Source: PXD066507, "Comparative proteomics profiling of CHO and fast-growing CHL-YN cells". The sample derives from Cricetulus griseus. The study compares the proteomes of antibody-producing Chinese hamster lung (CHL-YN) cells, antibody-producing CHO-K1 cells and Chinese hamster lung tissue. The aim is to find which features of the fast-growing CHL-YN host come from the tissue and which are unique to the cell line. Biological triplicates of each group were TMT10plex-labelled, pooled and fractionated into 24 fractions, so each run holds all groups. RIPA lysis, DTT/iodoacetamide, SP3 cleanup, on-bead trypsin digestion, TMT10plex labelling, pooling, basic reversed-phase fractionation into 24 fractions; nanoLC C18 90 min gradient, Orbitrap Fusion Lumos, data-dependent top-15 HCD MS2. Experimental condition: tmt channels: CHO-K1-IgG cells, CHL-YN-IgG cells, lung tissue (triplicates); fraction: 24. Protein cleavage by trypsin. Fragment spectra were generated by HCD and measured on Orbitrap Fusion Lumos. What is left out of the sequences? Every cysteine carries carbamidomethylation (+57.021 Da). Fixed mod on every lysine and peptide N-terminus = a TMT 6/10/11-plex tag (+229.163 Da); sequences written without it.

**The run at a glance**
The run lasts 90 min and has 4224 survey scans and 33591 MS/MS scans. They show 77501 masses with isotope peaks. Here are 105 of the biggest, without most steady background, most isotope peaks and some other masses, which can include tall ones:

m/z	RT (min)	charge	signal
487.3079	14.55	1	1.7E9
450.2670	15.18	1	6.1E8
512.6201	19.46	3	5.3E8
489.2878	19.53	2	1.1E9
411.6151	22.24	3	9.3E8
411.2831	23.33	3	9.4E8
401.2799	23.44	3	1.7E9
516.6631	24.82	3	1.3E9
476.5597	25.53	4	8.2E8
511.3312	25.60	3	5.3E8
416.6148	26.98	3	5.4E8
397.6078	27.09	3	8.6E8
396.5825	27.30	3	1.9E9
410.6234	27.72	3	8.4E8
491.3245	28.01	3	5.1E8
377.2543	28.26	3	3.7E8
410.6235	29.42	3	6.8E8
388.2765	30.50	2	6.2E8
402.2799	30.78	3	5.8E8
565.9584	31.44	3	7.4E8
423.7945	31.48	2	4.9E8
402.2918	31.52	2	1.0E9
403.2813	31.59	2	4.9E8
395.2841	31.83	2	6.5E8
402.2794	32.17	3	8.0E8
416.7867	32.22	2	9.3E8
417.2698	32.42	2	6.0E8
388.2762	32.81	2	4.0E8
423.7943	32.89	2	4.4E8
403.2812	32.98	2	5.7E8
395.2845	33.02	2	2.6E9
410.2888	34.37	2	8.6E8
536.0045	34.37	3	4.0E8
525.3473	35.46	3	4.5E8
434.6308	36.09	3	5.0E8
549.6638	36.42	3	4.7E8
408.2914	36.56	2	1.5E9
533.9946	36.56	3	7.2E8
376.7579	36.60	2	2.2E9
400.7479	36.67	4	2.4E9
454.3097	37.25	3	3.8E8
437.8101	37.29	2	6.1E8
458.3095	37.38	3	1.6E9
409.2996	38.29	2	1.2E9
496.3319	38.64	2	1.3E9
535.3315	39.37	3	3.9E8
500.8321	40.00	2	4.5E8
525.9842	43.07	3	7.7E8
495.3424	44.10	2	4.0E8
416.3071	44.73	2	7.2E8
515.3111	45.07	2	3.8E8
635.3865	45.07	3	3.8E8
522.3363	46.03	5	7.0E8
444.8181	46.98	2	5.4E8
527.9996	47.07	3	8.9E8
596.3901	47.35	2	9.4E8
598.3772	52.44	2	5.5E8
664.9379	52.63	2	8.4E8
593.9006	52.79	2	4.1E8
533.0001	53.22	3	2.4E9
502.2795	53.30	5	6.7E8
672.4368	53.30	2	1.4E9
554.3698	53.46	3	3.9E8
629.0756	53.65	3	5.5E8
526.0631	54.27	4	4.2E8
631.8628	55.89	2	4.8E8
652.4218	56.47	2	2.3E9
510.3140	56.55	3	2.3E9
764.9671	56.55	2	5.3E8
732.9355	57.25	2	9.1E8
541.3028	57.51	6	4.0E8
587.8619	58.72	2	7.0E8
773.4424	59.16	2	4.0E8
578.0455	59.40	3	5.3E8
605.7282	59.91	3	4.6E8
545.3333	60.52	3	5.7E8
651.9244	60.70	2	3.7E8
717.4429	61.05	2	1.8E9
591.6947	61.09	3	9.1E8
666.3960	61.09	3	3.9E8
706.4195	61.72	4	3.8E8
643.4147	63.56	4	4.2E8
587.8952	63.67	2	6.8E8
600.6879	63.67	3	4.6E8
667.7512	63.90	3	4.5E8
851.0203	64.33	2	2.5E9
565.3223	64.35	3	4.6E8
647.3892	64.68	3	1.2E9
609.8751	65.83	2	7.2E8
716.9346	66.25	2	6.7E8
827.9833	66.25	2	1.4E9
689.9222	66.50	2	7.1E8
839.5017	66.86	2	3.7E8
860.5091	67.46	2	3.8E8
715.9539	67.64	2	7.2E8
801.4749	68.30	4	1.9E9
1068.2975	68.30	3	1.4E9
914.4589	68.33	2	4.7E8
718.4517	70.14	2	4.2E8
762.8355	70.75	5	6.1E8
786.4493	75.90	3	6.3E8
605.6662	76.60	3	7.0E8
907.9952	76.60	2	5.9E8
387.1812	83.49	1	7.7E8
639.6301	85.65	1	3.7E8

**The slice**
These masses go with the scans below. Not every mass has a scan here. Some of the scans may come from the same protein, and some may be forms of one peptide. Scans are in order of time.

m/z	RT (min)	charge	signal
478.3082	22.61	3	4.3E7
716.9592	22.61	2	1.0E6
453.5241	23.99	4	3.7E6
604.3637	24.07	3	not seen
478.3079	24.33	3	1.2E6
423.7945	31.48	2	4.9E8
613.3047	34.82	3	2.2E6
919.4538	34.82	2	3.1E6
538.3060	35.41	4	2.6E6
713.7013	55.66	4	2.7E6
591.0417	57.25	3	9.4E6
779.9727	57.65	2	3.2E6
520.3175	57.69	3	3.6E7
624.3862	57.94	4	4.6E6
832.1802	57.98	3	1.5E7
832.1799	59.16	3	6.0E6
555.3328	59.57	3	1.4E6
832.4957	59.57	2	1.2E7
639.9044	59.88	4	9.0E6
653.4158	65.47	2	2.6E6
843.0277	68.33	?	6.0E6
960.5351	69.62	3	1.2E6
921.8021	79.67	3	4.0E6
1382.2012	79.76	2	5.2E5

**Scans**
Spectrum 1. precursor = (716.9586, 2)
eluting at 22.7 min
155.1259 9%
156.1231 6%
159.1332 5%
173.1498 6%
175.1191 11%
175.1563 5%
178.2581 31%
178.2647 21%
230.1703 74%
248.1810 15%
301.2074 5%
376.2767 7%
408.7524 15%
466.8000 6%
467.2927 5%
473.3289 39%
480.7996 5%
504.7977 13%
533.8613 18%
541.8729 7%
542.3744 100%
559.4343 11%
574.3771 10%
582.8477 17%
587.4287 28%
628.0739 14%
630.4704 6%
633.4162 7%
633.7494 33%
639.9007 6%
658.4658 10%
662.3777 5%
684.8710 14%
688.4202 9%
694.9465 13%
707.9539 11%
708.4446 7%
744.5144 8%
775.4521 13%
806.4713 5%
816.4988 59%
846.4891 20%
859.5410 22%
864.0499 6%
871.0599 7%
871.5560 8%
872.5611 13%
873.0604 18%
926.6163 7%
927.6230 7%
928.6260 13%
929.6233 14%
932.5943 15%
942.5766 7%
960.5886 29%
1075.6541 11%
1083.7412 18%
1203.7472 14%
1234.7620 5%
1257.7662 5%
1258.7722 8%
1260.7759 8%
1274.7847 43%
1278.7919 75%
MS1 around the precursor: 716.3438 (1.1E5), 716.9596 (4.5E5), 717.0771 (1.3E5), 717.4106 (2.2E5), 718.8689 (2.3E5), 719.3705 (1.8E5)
Identified fragments:
376.2767	y1 +K
473.3289	y2 +P
574.3771	y3 +T
688.4202	y4 +N
775.4521	y5 +S
846.4891	y6 +A
587.4287	b1 +K
658.4658	b2 +A
859.5410	b4 +SN
960.5886	b5 +T
480.7996	b5 2+
942.5766	b5-H2O
559.4343	a1
630.4704	a2
932.5943	a5
707.9539	parent-H2O 2+
708.4446	parent-NH3 2+
230.1703	tag ion
Potential peptides:
1. KASNTPK - 0.99

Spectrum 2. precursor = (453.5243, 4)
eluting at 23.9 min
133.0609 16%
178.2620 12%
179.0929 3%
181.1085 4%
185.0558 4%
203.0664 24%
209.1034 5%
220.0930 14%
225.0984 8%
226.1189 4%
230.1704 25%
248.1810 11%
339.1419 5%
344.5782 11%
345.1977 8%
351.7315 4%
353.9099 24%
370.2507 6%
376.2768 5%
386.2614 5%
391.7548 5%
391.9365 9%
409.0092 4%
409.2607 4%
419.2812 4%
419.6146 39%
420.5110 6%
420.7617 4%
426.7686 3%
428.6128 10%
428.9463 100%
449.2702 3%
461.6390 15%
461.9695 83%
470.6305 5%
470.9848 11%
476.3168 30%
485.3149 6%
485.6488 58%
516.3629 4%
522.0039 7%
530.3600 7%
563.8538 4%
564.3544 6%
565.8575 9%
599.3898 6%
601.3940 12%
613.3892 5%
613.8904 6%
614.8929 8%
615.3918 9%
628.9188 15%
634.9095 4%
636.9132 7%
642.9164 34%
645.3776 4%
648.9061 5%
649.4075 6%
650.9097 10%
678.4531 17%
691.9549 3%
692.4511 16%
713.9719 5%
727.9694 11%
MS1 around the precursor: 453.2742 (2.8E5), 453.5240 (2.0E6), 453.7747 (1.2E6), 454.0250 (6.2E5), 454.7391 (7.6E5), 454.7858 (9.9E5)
Identified fragments:
133.0609	y1 +N
220.0930	y2 +S
345.1977	b1 +D
351.7315	b2 2+ +K
530.3600	b3 2+ +K
353.9099	b3 3+
386.2614	b4 3+ +P
642.9164	b5 2+ +Q
428.9463	b5 3+
692.4511	b6 2+ +V
461.9695	b6 3+
727.9694	b7 2+ +A
485.6488	b7 3+
203.0664	y2-NH3
339.1419	y3-H2O
449.2702	parent-NH3 4+
181.1085	internal AH-CO
209.1034	internal AH
225.0984	internal HS
226.1189	internal PQ
230.1704	tag ion
Potential peptides:
1. DKKPQVAHSN - 0.99

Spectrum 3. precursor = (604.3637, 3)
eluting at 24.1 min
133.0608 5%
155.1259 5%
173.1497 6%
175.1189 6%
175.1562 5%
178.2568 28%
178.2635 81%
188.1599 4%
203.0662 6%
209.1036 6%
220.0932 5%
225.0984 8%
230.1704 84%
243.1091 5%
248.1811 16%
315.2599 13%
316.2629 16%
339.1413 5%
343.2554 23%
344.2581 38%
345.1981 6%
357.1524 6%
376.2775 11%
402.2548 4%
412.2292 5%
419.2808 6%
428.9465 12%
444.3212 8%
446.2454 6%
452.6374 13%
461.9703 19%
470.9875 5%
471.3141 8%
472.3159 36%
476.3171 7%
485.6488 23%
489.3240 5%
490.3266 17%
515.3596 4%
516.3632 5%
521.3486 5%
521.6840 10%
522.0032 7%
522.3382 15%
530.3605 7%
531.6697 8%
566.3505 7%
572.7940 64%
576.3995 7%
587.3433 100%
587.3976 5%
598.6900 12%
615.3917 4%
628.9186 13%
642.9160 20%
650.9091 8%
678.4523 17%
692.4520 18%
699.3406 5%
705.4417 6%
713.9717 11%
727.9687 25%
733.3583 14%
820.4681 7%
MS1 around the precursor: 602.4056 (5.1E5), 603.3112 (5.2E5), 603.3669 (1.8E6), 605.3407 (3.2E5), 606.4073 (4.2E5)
Same neutral mass as scan 2, in a different charge state and at about the same time. The peaks in common include that scan's b1, b3 2+, b5 2+, b6 2+, b7 2+, y1 and y2.
Identified fragments:
133.0608	y1 +N
220.0932	y2 +S
357.1524	y3 +H
345.1981	b1 +D
530.3605	b3 2+ +KK
642.9160	b5 2+ +PQ
692.4520	b6 2+ +V
727.9687	b7 2+ +A
203.0662	y2-NH3
339.1413	y3-H2O
598.6900	parent-NH3 3+
230.1704	tag ion
Potential peptides:
1. DKKPQVAHSN - 0.90

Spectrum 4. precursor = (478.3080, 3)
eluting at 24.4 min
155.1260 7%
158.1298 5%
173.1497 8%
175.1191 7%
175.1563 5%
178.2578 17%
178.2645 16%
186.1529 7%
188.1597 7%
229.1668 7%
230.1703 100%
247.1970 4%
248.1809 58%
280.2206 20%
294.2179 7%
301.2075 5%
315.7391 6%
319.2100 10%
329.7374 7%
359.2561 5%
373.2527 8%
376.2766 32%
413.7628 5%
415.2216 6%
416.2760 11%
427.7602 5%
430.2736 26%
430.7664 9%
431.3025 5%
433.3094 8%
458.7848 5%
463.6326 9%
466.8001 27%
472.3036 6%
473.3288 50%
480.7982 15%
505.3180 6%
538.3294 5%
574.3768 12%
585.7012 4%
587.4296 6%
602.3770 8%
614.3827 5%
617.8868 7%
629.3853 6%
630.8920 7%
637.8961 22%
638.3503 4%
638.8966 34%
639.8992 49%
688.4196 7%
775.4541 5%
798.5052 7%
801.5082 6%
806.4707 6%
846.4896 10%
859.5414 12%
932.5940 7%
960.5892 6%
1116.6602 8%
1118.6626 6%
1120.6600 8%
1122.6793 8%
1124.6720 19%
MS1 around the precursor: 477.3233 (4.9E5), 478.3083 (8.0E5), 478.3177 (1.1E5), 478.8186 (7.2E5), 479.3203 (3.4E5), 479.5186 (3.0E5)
Same neutral mass as scan 1, at another charge, but 2 min later. Shared peaks include scan 1's b5, b5 2+, y1, y2, y3, y4, y5 and y6.
Identified fragments:
376.2766	y1 +K
473.3288	y2 +P
574.3768	y3 +T
688.4196	y4 +N
775.4541	y5 +S
846.4896	y6 +A
587.4296	b1 +K
294.2179	b1 2+
329.7374	b2 2+ +A
373.2527	b3 2+ +S
859.5414	b4 +N
430.2736	b4 2+
960.5892	b5 +T
480.7982	b5 2+
932.5940	a5
472.3036	parent-H2O 3+
230.1703	tag ion
Potential peptides:
1. KASNTPK - 0.99

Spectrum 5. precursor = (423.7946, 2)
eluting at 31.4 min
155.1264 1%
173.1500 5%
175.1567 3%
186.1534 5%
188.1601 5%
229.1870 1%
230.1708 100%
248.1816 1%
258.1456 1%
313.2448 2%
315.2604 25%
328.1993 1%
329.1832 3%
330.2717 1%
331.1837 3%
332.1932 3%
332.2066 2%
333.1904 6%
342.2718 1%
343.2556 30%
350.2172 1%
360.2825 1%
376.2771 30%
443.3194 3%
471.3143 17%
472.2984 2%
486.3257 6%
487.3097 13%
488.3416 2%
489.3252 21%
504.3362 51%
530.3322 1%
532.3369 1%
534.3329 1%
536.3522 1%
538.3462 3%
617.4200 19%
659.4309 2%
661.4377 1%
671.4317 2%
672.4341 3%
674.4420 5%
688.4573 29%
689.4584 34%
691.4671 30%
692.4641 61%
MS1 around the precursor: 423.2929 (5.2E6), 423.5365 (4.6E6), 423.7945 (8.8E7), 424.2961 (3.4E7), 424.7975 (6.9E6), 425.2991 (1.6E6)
Identified fragments: nothing assigned
Potential peptides: not identified

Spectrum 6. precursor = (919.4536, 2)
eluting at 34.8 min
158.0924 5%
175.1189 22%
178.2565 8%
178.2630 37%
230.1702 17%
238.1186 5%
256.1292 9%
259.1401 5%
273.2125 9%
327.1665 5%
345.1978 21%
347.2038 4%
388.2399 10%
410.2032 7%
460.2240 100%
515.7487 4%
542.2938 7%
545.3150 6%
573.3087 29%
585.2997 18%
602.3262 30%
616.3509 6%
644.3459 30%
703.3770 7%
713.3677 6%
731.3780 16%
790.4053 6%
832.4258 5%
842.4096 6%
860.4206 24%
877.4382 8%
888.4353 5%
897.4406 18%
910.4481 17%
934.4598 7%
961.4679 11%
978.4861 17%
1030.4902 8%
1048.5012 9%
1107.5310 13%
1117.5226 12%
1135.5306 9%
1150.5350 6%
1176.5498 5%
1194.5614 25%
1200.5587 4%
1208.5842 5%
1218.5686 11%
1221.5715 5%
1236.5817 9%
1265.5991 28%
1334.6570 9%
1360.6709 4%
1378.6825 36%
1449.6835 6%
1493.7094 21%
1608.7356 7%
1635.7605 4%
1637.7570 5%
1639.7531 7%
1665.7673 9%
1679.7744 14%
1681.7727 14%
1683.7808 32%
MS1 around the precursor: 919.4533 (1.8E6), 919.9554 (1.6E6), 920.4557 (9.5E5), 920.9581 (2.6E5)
Identified fragments:
175.1189	y1 +R
347.2038	y3 +AT
602.3262	y6 +PGT
703.3770	y7 +T
790.4053	y8 +S
877.4382	y9 +S
978.4861	y10 +T
1107.5310	y11 +E
1194.5614	y12 +S
1265.5991	y13 +A
1378.6825	y14 +L
1493.7094	y15 +D
345.1978	b1 +D
460.2240	b2 +D
573.3087	b3 +L
644.3459	b4 +A
731.3780	b5 +S
860.4206	b6 +E
961.4679	b7 +T
1048.5012	b8 +S
1135.5306	b9 +S
1236.5817	b10 +T
158.0924	y1-NH3
259.1401	y2-NH3
585.2997	y6-NH3
1176.5498	y12-H2O
1360.6709	y14-H2O
713.3677	b5-H2O
842.4096	b6-H2O
1030.4902	b8-H2O
1117.5226	b9-H2O
1218.5686	b10-H2O
545.3150	a3
616.3509	a4
832.4258	a6
1208.5842	a10
910.4481	parent-H2O 2+
238.1186	internal TPG-H2O
256.1292	internal TPG
327.1665	internal PGTA
230.1702	tag ion
Potential peptides:
1. DDLASETSSTPGTATR - 0.99

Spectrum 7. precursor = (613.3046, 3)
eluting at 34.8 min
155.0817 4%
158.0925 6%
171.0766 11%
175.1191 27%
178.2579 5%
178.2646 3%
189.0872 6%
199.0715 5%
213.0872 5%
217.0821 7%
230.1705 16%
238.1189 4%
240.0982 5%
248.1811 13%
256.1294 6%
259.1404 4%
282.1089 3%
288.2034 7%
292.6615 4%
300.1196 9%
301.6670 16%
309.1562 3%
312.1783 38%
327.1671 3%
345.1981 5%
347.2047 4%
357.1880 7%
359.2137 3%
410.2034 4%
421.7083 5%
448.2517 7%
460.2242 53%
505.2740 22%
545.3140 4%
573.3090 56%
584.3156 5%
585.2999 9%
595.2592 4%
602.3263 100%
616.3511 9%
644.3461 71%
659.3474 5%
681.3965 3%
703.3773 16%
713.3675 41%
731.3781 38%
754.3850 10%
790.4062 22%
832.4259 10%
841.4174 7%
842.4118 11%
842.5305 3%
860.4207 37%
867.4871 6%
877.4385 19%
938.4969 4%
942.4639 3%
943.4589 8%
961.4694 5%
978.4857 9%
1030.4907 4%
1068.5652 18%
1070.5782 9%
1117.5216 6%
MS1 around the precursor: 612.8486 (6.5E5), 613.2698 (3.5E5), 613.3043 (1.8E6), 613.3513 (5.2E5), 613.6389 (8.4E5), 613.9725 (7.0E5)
Same neutral mass as scan 6, at another charge and at about the same time. Recurring here: scan 6's b7, y1, y3, y6, y7, y8, y9 and y10.
Identified fragments:
175.1191	y1 +R
347.2047	y3 +AT
448.2517	y4 +T
505.2740	y5 +G
602.3263	y6 +P
301.6670	y6 2+
703.3773	y7 +T
790.4062	y8 +S
877.4385	y9 +S
978.4857	y10 +T
345.1981	b1 +D
460.2242	b2 +D
573.3090	b3 +L
644.3461	b4 +A
731.3781	b5 +S
860.4207	b6 +E
961.4694	b7 +T
158.0925	y1-NH3
259.1404	y2-NH3
584.3156	y6-H2O
585.2999	y6-NH3
292.6615	y6-H2O 2+
713.3675	b5-H2O
842.4118	b6-H2O
943.4589	b7-H2O
1030.4907	b8-H2O
1117.5216	b9-H2O
545.3140	a3
616.3511	a4
832.4259	a6
155.0817	internal PG
171.0766	internal TS-H2O
189.0872	internal TS
199.0715	internal SE-H2O
217.0821	internal SE
238.1189	internal TPG-H2O
256.1294	internal TPG
327.1671	internal PGTA
230.1705	tag ion
Potential peptides:
1. DDLASETSSTPGTATR - 0.99

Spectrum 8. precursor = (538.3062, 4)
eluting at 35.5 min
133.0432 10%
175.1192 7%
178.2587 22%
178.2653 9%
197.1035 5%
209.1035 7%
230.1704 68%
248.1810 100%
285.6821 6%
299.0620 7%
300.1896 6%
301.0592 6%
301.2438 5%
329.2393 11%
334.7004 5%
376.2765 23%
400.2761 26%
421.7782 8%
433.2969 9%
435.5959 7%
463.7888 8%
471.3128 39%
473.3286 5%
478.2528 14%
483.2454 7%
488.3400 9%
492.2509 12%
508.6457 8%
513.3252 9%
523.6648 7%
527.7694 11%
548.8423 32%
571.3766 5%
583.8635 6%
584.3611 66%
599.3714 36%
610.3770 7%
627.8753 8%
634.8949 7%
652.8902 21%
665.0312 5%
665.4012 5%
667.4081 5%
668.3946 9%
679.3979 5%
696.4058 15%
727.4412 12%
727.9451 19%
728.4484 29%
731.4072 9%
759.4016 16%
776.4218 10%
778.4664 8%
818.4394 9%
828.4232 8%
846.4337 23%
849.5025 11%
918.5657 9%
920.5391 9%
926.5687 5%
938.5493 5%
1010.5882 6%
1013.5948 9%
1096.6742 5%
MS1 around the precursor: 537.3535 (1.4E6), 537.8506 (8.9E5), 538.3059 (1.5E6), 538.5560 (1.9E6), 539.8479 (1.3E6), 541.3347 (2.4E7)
Identified fragments: nothing assigned
Potential peptides: unassigned

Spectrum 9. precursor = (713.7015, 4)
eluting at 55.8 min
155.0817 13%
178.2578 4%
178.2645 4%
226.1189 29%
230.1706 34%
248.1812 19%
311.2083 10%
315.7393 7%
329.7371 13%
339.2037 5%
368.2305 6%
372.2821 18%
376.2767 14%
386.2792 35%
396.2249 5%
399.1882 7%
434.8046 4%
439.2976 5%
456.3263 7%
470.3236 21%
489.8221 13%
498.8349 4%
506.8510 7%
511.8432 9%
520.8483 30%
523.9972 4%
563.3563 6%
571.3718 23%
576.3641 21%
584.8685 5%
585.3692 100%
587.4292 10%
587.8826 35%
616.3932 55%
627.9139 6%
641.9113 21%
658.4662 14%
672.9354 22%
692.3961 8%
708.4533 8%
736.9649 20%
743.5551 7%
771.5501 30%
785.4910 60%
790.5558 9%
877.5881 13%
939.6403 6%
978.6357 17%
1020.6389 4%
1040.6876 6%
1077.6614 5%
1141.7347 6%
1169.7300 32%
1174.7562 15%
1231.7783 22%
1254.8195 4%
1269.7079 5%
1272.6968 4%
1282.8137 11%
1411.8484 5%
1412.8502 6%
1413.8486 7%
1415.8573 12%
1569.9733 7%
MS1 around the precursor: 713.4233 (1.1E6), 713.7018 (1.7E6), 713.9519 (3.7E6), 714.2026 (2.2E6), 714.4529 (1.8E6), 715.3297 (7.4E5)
Identified fragments:
376.2767	y1 +K
790.5558	y3 +GK
877.5881	y4 +S
439.2976	y4 2+
978.6357	y5 +T
489.8221	y5 2+
1174.7562	y7 +PV
587.8826	y7 2+
1231.7783	y8 +G
616.3932	y8 2+
672.9354	y9 2+ +L
708.4533	y10 2+ +A
736.9649	y11 2+ +G
1569.9733	y12 +P
785.4910	y12 2+
523.9972	y12 3+
587.4292	b1 +K
658.4662	b2 +A
329.7371	b2 2+
771.5501	b3 +L
386.2792	b3 2+
434.8046	b4 2+ +P
939.6403	b5 +A
470.3236	b5 2+
1040.6876	b6 +T
520.8483	b6 2+
1169.7300	b7 +E
585.3692	b7 2+
1282.8137	b8 +I
641.9113	b8 2+
511.8432	b6-H2O 2+
576.3641	b7-H2O 2+
743.5551	a3
1141.7347	a7
1254.8195	a8
155.0817	internal PG
226.1189	internal PGA
339.2037	internal IPGA
396.2249	internal PGALG
399.1882	internal PATE
230.1706	tag ion
Potential peptides:
1. KALPATEIPGALGPVTSGKK - 0.99

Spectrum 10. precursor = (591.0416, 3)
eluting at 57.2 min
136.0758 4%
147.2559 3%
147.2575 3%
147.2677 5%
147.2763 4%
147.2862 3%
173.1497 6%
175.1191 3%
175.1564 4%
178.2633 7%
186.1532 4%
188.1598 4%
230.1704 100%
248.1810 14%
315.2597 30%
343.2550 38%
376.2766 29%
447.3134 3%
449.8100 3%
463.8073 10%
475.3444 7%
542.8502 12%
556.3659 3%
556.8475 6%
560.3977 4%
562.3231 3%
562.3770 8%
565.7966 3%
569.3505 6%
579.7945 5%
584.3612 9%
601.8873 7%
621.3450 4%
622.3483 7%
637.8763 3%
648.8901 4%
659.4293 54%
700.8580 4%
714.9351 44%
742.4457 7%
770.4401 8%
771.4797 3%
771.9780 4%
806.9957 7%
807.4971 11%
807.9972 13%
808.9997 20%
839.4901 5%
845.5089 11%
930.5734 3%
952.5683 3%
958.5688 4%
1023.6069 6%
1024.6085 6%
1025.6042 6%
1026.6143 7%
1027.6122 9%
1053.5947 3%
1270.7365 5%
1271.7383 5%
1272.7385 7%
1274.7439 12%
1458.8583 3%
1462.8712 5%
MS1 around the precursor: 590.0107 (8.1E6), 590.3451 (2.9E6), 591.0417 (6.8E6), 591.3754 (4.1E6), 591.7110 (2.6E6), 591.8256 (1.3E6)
Identified fragments:
376.2766	y1 +K
475.3444	y2 +V
562.3770	y3 +S
659.4293	y4 +P
845.5089	y5 +W
601.8873	y6 2+ +K
714.9351	y8 2+ +PE
343.2550	b1 +L
569.3505	b3 +PE
463.8073	b4 2+ +K
556.8475	b5 2+ +W
648.8901	b7 2+ +PS
315.2597	a1
584.3612	internal PEK
770.4401	internal PEKW
230.1704	tag ion
Potential peptides:
1. LPEKWPSVK - 0.99

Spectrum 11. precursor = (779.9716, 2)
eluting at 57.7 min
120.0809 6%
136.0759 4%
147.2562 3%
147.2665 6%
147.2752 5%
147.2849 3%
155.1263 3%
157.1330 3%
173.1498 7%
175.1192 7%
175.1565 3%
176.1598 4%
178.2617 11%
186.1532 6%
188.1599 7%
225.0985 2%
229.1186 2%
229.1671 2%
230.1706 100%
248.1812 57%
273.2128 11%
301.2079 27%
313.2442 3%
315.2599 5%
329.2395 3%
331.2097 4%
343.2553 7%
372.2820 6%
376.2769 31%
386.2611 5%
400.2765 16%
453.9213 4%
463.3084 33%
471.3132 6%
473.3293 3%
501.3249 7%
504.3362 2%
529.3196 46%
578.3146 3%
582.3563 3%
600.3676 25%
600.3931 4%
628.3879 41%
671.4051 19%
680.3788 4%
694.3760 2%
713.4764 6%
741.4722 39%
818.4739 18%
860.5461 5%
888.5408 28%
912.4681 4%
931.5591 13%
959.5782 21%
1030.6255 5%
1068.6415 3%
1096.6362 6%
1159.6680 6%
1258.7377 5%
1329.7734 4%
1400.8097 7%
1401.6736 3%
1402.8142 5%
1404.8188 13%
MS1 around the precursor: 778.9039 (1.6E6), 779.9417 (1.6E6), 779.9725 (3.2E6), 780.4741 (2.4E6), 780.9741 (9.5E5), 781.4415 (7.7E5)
Identified fragments:
376.2769	y1 +K
463.3084	y2 +S
600.3676	y3 +H
671.4051	y4 +A
818.4739	y5 +F
931.5591	y6 +L
1030.6255	y7 +V
1159.6680	y8 +E
1258.7377	y9 +V
301.2079	b1 +A
400.2765	b2 +V
529.3196	b3 +E
628.3879	b4 +V
741.4722	b5 +L
888.5408	b6 +F
959.5782	b7 +A
1096.6362	b8 +H
582.3563	y3-H2O
273.2128	a1
372.2820	a2
501.3249	a3
600.3931	a4
713.4764	a5
860.5461	a6
1068.6415	a8
225.0985	internal HS
229.1186	internal VE
120.0809	imm(F)
230.1706	tag ion
Potential peptides:
1. AVEVLFAHSK - 0.99

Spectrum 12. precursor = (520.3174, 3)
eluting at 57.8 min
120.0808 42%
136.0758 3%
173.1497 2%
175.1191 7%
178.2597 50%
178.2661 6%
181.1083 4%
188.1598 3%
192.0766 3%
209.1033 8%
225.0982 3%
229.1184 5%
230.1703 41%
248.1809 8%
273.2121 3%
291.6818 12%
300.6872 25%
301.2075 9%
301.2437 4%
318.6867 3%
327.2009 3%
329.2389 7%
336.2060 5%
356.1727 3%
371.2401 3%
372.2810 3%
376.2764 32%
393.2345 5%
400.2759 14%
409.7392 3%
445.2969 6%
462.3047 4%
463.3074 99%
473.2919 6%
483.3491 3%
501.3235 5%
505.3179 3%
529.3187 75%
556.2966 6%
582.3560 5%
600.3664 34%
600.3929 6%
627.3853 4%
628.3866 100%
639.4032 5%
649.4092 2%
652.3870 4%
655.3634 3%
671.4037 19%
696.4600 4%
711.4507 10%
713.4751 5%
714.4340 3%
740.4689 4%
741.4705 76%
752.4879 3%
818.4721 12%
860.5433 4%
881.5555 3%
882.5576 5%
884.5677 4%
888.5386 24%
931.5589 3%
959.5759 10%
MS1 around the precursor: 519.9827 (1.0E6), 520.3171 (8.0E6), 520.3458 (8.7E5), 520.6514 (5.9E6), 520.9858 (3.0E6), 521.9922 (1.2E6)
The same neutral mass as scan 11, at another charge and at about the same time. Recurring here: scan 11's b6, b7, y1, y2, y3, y4, y5 and y6.
Identified fragments:
376.2764	y1 +K
463.3074	y2 +S
600.3664	y3 +H
300.6872	y3 2+
671.4037	y4 +A
336.2060	y4 2+
818.4721	y5 +F
409.7392	y5 2+
931.5589	y6 +L
301.2075	b1 +A
400.2759	b2 +V
529.3187	b3 +E
628.3866	b4 +V
741.4705	b5 +L
888.5386	b6 +F
959.5759	b7 +A
445.2969	y2-H2O
582.3560	y3-H2O
291.6818	y3-H2O 2+
327.2009	y4-H2O 2+
273.2121	a1
372.2810	a2
501.3235	a3
600.3929	a4
713.4751	a5
860.5433	a6
181.1083	internal AH-CO
209.1033	internal AH
225.0982	internal HS
229.1184	internal VE
356.1727	internal FAH
120.0808	imm(F)
230.1703	tag ion
Potential peptides:
1. AVEVLFAHSK - 0.99

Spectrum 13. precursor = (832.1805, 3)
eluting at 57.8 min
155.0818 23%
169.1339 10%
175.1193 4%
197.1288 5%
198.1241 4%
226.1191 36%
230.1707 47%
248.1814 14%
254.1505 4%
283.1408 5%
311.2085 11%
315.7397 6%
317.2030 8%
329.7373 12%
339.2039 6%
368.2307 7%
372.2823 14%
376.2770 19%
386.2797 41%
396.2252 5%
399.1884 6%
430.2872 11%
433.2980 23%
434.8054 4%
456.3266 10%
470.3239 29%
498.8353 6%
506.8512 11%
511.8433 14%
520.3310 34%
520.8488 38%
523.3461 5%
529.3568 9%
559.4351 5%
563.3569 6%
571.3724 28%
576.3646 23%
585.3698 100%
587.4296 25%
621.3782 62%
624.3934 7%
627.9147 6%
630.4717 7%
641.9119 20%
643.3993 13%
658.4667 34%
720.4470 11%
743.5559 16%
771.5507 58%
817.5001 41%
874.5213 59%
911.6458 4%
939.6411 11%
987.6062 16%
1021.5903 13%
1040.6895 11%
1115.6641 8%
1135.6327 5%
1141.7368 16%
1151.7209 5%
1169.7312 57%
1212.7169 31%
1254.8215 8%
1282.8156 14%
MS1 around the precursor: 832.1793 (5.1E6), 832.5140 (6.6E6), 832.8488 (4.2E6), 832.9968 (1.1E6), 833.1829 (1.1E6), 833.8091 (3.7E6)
Relative to scan 9, the neutral mass is about 357.26 Da lighter. Shared peaks include that scan's b5 2+, b6, b6 2+, b7, b7 2+, b8, b8 2+ and y1. Shifted by that mass: scan 9's y3 to 433.2980 (y2 here), y4 to 520.3310 (y3 here), y5 to 621.3782 (y4 here), y7 to 817.5001 (y6 here), y8 to 874.5213 (y7 here).
Identified fragments:
376.2770	y1 +K
433.2980	y2 +G
520.3310	y3 +S
621.3782	y4 +T
720.4470	y5 +V
817.5001	y6 +P
874.5213	y7 +G
987.6062	y8 +L
1115.6641	y10 +GA
1212.7169	y11 +P
587.4296	b1 +K
658.4667	b2 +A
329.7373	b2 2+
771.5507	b3 +L
386.2797	b3 2+
434.8054	b4 2+ +P
939.6411	b5 +A
470.3239	b5 2+
1040.6895	b6 +T
520.8488	b6 2+
1169.7312	b7 +E
585.3698	b7 2+
1282.8156	b8 +I
641.9119	b8 2+
511.8433	b6-H2O 2+
1151.7209	b7-H2O
576.3646	b7-H2O 2+
559.4351	a1
630.4717	a2
743.5559	a3
911.6458	a5
1141.7368	a7
1254.8215	a8
155.0818	internal PG
169.1339	internal PV-CO
197.1288	internal PV
226.1191	internal PGA
254.1505	internal GPV
339.2039	internal IPGA
396.2252	internal PGALG
399.1884	internal PATE
230.1707	tag ion
Potential peptides:
1. KALPATEIPGALGPVTSGK - 0.99

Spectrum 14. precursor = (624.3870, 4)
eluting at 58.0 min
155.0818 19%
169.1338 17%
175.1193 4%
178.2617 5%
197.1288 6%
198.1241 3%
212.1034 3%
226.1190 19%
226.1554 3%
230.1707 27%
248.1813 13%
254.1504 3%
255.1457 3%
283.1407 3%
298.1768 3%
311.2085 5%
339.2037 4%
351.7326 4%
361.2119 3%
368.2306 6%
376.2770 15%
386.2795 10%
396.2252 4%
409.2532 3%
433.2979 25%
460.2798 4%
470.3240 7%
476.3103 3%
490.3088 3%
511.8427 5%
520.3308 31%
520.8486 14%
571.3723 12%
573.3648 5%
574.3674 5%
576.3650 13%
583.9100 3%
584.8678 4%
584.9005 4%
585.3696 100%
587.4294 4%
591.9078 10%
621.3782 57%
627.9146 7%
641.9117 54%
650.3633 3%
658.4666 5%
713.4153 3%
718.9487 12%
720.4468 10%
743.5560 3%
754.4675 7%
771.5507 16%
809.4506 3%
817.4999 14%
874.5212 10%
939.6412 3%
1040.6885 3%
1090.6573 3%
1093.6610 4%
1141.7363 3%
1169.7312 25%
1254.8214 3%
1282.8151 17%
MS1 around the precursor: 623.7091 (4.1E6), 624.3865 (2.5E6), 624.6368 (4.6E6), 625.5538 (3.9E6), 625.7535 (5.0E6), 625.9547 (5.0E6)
The same neutral mass as scan 13, at another charge and at about the same time. Recurring here: scan 13's b8 2+, y1, y2, y3, y4, y5, y6 and y7.
Identified fragments:
376.2770	y1 +K
433.2979	y2 +G
520.3308	y3 +S
621.3782	y4 +T
720.4468	y5 +V
817.4999	y6 +P
409.2532	y6 2+
874.5212	y7 +G
587.4294	b1 +K
658.4666	b2 +A
771.5507	b3 +L
386.2795	b3 2+
939.6412	b5 +PA
470.3240	b5 2+
1040.6885	b6 +T
520.8486	b6 2+
1169.7312	b7 +E
585.3696	b7 2+
1282.8151	b8 +I
641.9117	b8 2+
718.9487	b10 2+ +PG
754.4675	b11 2+ +A
511.8427	b6-H2O 2+
576.3650	b7-H2O 2+
743.5560	a3
1141.7363	a7
1254.8214	a8
155.0818	internal PG
169.1338	internal PV-CO
197.1288	internal PV
226.1190	internal PGA
254.1504	internal GPV
298.1768	internal PVT
339.2037	internal IPGA
396.2252	internal PGALG
230.1707	tag ion
Potential peptides:
1. KALPATEIPGALGPVTSGK - 0.99

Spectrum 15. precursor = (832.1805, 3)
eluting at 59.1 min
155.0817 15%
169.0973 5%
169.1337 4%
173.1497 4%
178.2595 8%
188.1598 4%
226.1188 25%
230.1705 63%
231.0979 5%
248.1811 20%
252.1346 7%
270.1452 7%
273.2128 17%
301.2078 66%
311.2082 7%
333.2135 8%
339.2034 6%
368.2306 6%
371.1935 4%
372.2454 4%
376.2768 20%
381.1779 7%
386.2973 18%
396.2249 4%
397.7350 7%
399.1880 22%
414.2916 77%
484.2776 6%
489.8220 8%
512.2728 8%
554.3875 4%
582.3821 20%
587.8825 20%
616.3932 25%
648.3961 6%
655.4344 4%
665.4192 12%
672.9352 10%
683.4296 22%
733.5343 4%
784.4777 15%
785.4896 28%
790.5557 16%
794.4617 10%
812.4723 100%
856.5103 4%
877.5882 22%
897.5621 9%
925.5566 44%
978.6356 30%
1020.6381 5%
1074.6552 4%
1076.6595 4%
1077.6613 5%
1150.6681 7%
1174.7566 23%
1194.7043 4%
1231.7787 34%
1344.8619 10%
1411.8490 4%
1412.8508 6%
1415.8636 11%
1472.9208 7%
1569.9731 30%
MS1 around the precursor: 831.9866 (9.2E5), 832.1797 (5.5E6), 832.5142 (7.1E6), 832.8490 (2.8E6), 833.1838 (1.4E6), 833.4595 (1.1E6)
Against scan 9, the neutral mass is about 357.26 Da lighter. Shared peaks include that scan's y5 2+, y7, y7 2+, y8, y8 2+, y9 2+, y12 and y12 2+. Moved by the same mass: that scan's b2 to 301.2078 (b1 here), b3 to 414.2916 (b2 here), b5 to 582.3821 (b4 here), b6 to 683.4296 (b5 here), b7 to 812.4723 (b6 here).
Identified fragments:
376.2768	y1 +K
733.5343	y2 +K
790.5557	y3 +G
877.5882	y4 +S
978.6356	y5 +T
489.8220	y5 2+
1174.7566	y7 +PV
587.8825	y7 2+
1231.7787	y8 +G
616.3932	y8 2+
1344.8619	y9 +L
672.9352	y9 2+
1472.9208	y11 +GA
1569.9731	y12 +P
785.4896	y12 2+
301.2078	b1 +A
414.2916	b2 +L
582.3821	b4 +PA
683.4296	b5 +T
812.4723	b6 +E
925.5566	b7 +I
1150.6681	b10 +PGA
665.4192	b5-H2O
794.4617	b6-H2O
273.2128	a1
386.2973	a2
554.3875	a4
655.4344	a5
784.4777	a6
897.5621	a7
155.0817	internal PG
169.0973	internal PA
226.1188	internal PGA
231.0979	internal TE
252.1346	internal PAT-H2O
270.1452	internal PAT
339.2034	internal IPGA
396.2249	internal PGALG
399.1880	internal PATE
512.2728	internal PATEI
230.1705	tag ion
Potential peptides:
1. ALPATEIPGALGPVTSGKK - 0.99

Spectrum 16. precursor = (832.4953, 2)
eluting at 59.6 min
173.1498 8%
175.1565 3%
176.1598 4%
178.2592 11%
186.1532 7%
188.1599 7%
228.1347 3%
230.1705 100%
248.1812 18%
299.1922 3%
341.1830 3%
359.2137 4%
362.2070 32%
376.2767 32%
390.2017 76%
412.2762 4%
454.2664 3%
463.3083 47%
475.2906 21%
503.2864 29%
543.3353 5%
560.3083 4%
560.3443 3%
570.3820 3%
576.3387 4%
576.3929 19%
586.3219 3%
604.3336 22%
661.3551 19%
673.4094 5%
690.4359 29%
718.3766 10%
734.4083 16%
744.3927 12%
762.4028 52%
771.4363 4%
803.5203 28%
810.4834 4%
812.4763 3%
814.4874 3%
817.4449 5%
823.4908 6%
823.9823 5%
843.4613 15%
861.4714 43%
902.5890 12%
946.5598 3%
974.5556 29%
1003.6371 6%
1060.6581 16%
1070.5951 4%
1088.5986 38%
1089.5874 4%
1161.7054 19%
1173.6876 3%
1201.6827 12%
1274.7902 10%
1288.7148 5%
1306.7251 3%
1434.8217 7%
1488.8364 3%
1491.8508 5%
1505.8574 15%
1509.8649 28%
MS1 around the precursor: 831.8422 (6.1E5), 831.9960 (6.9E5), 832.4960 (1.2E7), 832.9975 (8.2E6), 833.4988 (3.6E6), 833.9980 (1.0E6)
Identified fragments:
376.2767	y1 +K
463.3083	y2 +S
576.3929	y3 +I
690.4359	y4 +N
803.5203	y5 +L
902.5890	y6 +V
1003.6371	y7 +T
1060.6581	y8 +G
1161.7054	y9 +T
1274.7902	y10 +I
390.2017	b1 +C
503.2864	b2 +I
604.3336	b3 +T
661.3551	b4 +G
762.4028	b5 +T
861.4714	b6 +V
974.5556	b7 +L
1088.5986	b8 +N
1201.6827	b9 +I
1288.7148	b10 +S
673.4094	y4-NH3
586.3219	b3-H2O
744.3927	b5-H2O
843.4613	b6-H2O
1070.5951	b8-H2O
362.2070	a1
475.2906	a2
576.3387	a3
734.4083	a5
946.5598	a7
1173.6876	a9
823.4908	parent-H2O 2+
823.9823	parent-NH3 2+
228.1347	internal LN
230.1705	tag ion
Potential peptides:
1. CITGTVLNISK - 0.99

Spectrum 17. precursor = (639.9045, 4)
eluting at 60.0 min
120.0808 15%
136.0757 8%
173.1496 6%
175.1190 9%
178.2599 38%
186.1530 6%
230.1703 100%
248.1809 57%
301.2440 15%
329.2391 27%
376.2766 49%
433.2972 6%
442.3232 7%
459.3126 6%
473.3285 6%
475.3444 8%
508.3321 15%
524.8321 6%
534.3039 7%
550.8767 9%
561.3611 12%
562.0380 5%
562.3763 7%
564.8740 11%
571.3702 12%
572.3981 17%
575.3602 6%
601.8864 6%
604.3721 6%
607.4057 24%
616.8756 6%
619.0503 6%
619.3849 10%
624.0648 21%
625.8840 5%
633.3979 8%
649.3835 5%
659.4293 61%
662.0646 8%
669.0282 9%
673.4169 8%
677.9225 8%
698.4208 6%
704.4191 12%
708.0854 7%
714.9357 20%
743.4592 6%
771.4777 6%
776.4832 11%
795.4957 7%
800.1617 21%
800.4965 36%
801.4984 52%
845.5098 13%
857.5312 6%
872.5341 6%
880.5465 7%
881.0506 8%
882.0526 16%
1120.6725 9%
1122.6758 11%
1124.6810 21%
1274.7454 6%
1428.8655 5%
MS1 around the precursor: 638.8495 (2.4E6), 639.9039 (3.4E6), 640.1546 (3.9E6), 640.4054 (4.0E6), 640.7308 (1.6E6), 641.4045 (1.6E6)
Compared with scan 10, this peptide measures about 785.49 Da heavier. Shared peaks include that scan's y1, y2, y3, y4, y5, y6 2+ and y8 2+.
Identified fragments:
376.2766	y1 +K
475.3444	y2 +V
562.3763	y3 +S
659.4293	y4 +P
845.5098	y5 +W
601.8864	y6 2+ +K
1428.8655	y8 +PE
714.9357	y8 2+
771.4777	y9 2+ +L
743.4592	y13 3+
329.2391	b1 +V
442.3232	b2 +L
508.3321	b5 2+ +SEK
564.8740	b6 2+ +L
677.9225	b8 2+ +PE
571.3702	b9 3+ +K
633.3979	b10 3+ +W
301.2440	a1
230.1703	tag ion
Potential peptides:
1. VLSEKLPEKWPSVK - 0.99

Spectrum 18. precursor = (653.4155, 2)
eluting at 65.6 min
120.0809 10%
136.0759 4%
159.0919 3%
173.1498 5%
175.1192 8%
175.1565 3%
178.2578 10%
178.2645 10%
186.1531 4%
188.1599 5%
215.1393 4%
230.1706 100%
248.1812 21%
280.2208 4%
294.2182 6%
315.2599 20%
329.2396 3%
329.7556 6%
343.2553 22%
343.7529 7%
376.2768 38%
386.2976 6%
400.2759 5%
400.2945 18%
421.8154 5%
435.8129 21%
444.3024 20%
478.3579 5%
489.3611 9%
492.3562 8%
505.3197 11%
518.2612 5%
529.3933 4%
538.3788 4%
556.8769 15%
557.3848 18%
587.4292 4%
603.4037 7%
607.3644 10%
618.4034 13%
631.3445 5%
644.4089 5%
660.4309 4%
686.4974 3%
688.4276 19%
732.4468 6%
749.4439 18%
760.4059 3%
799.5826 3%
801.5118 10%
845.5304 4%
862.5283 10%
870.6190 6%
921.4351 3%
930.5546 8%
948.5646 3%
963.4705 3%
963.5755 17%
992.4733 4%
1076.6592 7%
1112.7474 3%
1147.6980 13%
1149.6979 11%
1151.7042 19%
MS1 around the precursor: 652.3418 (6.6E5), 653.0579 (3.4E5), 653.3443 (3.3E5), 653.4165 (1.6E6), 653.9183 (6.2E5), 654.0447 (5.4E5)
Identified fragments:
376.2768	y1 +K
505.3197	y2 +E
618.4034	y3 +L
749.4439	y4 +M
862.5283	y5 +I
963.5755	y6 +T
343.2553	b1 +L
444.3024	b2 +T
557.3848	b3 +I
688.4276	b4 +M
801.5118	b5 +L
930.5546	b6 +E
315.2599	a1
529.3933	a3
660.4309	a4
644.4089	parent-H2O 2+
230.1706	tag ion
Potential peptides:
1. LTIMLEK - 0.99

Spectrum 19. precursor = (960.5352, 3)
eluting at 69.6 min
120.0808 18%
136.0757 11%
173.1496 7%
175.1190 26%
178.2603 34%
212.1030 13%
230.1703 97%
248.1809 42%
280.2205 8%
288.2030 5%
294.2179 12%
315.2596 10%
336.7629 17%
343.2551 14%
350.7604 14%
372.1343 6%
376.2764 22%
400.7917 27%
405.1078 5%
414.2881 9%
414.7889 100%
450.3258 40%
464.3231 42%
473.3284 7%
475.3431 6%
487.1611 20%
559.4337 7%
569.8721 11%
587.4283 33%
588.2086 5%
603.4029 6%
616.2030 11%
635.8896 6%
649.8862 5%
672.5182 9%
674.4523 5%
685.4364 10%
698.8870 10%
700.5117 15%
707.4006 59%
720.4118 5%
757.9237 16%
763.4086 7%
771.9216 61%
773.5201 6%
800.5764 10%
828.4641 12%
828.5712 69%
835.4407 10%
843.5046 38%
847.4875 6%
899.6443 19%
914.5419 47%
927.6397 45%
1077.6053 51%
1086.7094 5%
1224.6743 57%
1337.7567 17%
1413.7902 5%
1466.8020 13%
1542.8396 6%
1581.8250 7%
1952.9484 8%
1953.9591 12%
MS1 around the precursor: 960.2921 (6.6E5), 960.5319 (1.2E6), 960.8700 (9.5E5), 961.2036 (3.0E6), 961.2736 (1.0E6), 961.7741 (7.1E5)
Identified fragments:
175.1190	y1 +R
288.2030	y2 +L
685.4364	y6
843.5046	y8 +GT
914.5419	y9 +A
1077.6053	y10 +Y
1224.6743	y11 +F
1337.7567	y12 +I
1466.8020	y13 +E
1581.8250	y14 +D
1952.9484	y17 +PNC
587.4283	b1 +K
294.2179	b1 2+
700.5117	b2 +I
350.7604	b2 2+
828.5712	b3 +Q
414.7889	b3 2+
927.6397	b4 +V
464.3231	b4 2+
569.8721	b6 2+ +PN
649.8862	b7 2+ +C
1413.7902	b8 +D
707.4006	b8 2+
1542.8396	b9 +E
771.9216	b9 2+
828.4641	b10 2+ +I
698.8870	b8-NH3 2+
763.4086	b9-NH3 2+
559.4337	a1
672.5182	a2
800.5764	a3
899.6443	a4
212.1030	internal PN
372.1343	internal PNC
405.1078	internal CDE
487.1611	internal PNCD
616.2030	internal PNCDE
120.0808	imm(F)
136.0757	imm(Y)
230.1703	tag ion
1953.9591	y17 13C
Potential peptides:
1. KIQVPNCDEIFYAGTGNLLLR - 0.99

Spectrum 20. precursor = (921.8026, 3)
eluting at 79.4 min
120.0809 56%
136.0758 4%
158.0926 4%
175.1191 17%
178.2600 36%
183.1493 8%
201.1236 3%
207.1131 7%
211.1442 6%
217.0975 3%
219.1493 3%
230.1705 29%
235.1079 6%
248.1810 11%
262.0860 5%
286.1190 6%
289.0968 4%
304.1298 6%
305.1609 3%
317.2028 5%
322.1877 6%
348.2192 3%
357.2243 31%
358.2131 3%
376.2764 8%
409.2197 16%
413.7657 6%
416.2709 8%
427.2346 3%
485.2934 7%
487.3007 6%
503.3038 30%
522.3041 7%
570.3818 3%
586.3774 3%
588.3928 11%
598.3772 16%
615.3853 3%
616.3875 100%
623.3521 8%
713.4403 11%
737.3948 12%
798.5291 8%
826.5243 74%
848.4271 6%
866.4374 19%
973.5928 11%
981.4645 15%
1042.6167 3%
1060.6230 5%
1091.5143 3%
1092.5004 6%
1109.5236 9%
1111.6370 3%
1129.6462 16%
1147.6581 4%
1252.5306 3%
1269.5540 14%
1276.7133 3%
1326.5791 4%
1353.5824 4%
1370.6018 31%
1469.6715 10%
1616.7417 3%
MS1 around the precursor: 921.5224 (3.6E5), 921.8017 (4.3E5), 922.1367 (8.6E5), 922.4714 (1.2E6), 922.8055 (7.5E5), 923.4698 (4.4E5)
Identified fragments:
175.1191	y1 +R
322.1877	y2 +F
409.2197	y3 +S
522.3041	y4 +L
623.3521	y5 +T
737.3948	y6 +N
866.4374	y7 +E
981.4645	y8 +D
1109.5236	y9 +Q
1269.5540	y10 +C
1370.6018	y11 +T
1469.6715	y12 +V
1616.7417	y13 +F
317.2028	b1 +S
416.2709	b2 +V
503.3038	b3 +S
616.3875	b4 +L
713.4403	b5 +P
826.5243	b6 +I
973.5928	b7 +F
1060.6230	b8 +S
1147.6581	b9 +S
158.0926	y1-NH3
305.1609	y2-NH3
848.4271	y7-H2O
1091.5143	y9-H2O
1092.5004	y9-NH3
1252.5306	y10-NH3
1353.5824	y11-NH3
485.2934	b3-H2O
598.3772	b4-H2O
1042.6167	b8-H2O
1129.6462	b9-H2O
1276.7133	b10-H2O
588.3928	a4
798.5291	a6
183.1493	internal LP-CO
201.1236	internal SL
207.1131	internal FS-CO
211.1442	internal LP
217.0975	internal FS-H2O
235.1079	internal FS
262.0860	internal TC
289.0968	internal CQ
358.2131	internal PIF
120.0809	imm(F)
230.1705	tag ion
Potential peptides:
1. SVSLPIFSSFVTCQDENTLSFR - 0.99

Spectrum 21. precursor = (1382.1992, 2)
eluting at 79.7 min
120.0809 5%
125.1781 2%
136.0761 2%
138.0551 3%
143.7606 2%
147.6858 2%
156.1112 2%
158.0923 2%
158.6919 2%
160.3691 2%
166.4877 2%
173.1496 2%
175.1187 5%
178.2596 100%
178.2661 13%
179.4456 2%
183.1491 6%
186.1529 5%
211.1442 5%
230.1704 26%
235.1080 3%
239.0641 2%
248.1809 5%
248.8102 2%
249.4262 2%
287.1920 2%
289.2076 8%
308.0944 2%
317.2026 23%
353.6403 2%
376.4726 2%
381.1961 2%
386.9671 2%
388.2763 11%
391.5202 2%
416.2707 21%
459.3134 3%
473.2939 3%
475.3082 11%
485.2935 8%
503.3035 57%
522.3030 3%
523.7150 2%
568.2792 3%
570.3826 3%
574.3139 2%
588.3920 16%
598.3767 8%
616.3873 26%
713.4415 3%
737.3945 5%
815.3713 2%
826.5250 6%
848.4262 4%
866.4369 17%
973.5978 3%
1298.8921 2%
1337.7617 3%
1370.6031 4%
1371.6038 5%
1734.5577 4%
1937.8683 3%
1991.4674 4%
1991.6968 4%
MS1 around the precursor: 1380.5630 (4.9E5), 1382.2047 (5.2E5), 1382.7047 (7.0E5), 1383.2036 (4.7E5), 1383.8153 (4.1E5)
Same neutral mass as scan 20, at another charge and at about the same time. Shared peaks include that scan's b5, b6, b7, y1, y4, y6, y7 and y11.
Identified fragments:
175.1187	y1 +R
522.3030	y4 +LSF
737.3945	y6 +NT
866.4369	y7 +E
1370.6031	y11
1937.8683	y16
317.2026	b1 +S
416.2707	b2 +V
503.3035	b3 +S
616.3873	b4 +L
713.4415	b5 +P
826.5250	b6 +I
973.5978	b7 +F
158.0923	y1-NH3
848.4262	y7-H2O
485.2935	b3-H2O
598.3767	b4-H2O
289.2076	a1
388.2763	a2
475.3082	a3
588.3920	a4
183.1491	internal LP-CO
211.1442	internal LP
235.1080	internal FS
120.0809	imm(F)
230.1704	tag ion
1371.6038	y11 13C
Potential peptides:
1. SVSLPIFSSFVTCQDENTLSFR - 0.99

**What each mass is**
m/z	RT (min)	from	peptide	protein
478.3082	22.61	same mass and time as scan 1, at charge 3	KASNTPK	Rsl1d1
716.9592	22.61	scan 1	KASNTPK	Rsl1d1
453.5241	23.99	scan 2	DKKPQVAHSN	Rsl1d1
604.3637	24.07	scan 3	DKKPQVAHSN	Rsl1d1
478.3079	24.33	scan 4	KASNTPK	Rsl1d1
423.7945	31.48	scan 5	unknown	-
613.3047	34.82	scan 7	DDLASETSSTPGTATR	Rsl1d1
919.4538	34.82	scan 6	DDLASETSSTPGTATR	Rsl1d1
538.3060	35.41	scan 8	unknown	-
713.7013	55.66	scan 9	KALPATEIPGALGPVTSGKK	Rsl1d1
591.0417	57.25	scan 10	LPEKWPSVK	Rsl1d1
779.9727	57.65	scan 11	AVEVLFAHSK	Rsl1d1
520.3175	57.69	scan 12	AVEVLFAHSK	Rsl1d1
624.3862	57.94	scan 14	KALPATEIPGALGPVTSGK	Rsl1d1
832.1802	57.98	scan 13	KALPATEIPGALGPVTSGK	Rsl1d1
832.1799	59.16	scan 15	ALPATEIPGALGPVTSGKK	Rsl1d1
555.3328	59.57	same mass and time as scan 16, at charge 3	CITGTVLNISK	Rsl1d1
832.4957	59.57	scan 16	CITGTVLNISK	Rsl1d1
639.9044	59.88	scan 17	VLSEKLPEKWPSVK	Rsl1d1
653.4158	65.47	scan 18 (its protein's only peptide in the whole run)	LTIMLEK	Eri1 (rests on one peptide)
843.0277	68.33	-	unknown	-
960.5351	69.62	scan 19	KIQVPNCDEIFYAGTGNLLLR	Copa
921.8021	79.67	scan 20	SVSLPIFSSFVTCQDENTLSFR	Rsl1d1
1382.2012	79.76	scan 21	SVSLPIFSSFVTCQDENTLSFR	Rsl1d1

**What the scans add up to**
- Scans 1, 2, 3, 4, 6, 7, 9, 10, 11, 12, 13, 14, 15, 16, 17, 20 and 21: 11 peptides of Ribosomal L1 domain-containing protein 1 (Rsl1d1, G3GWL7). These scans cover residues 37-46, 193-203, 232-245, 254-275, 307-322, 387-406 and 426-442 of its 442 residues.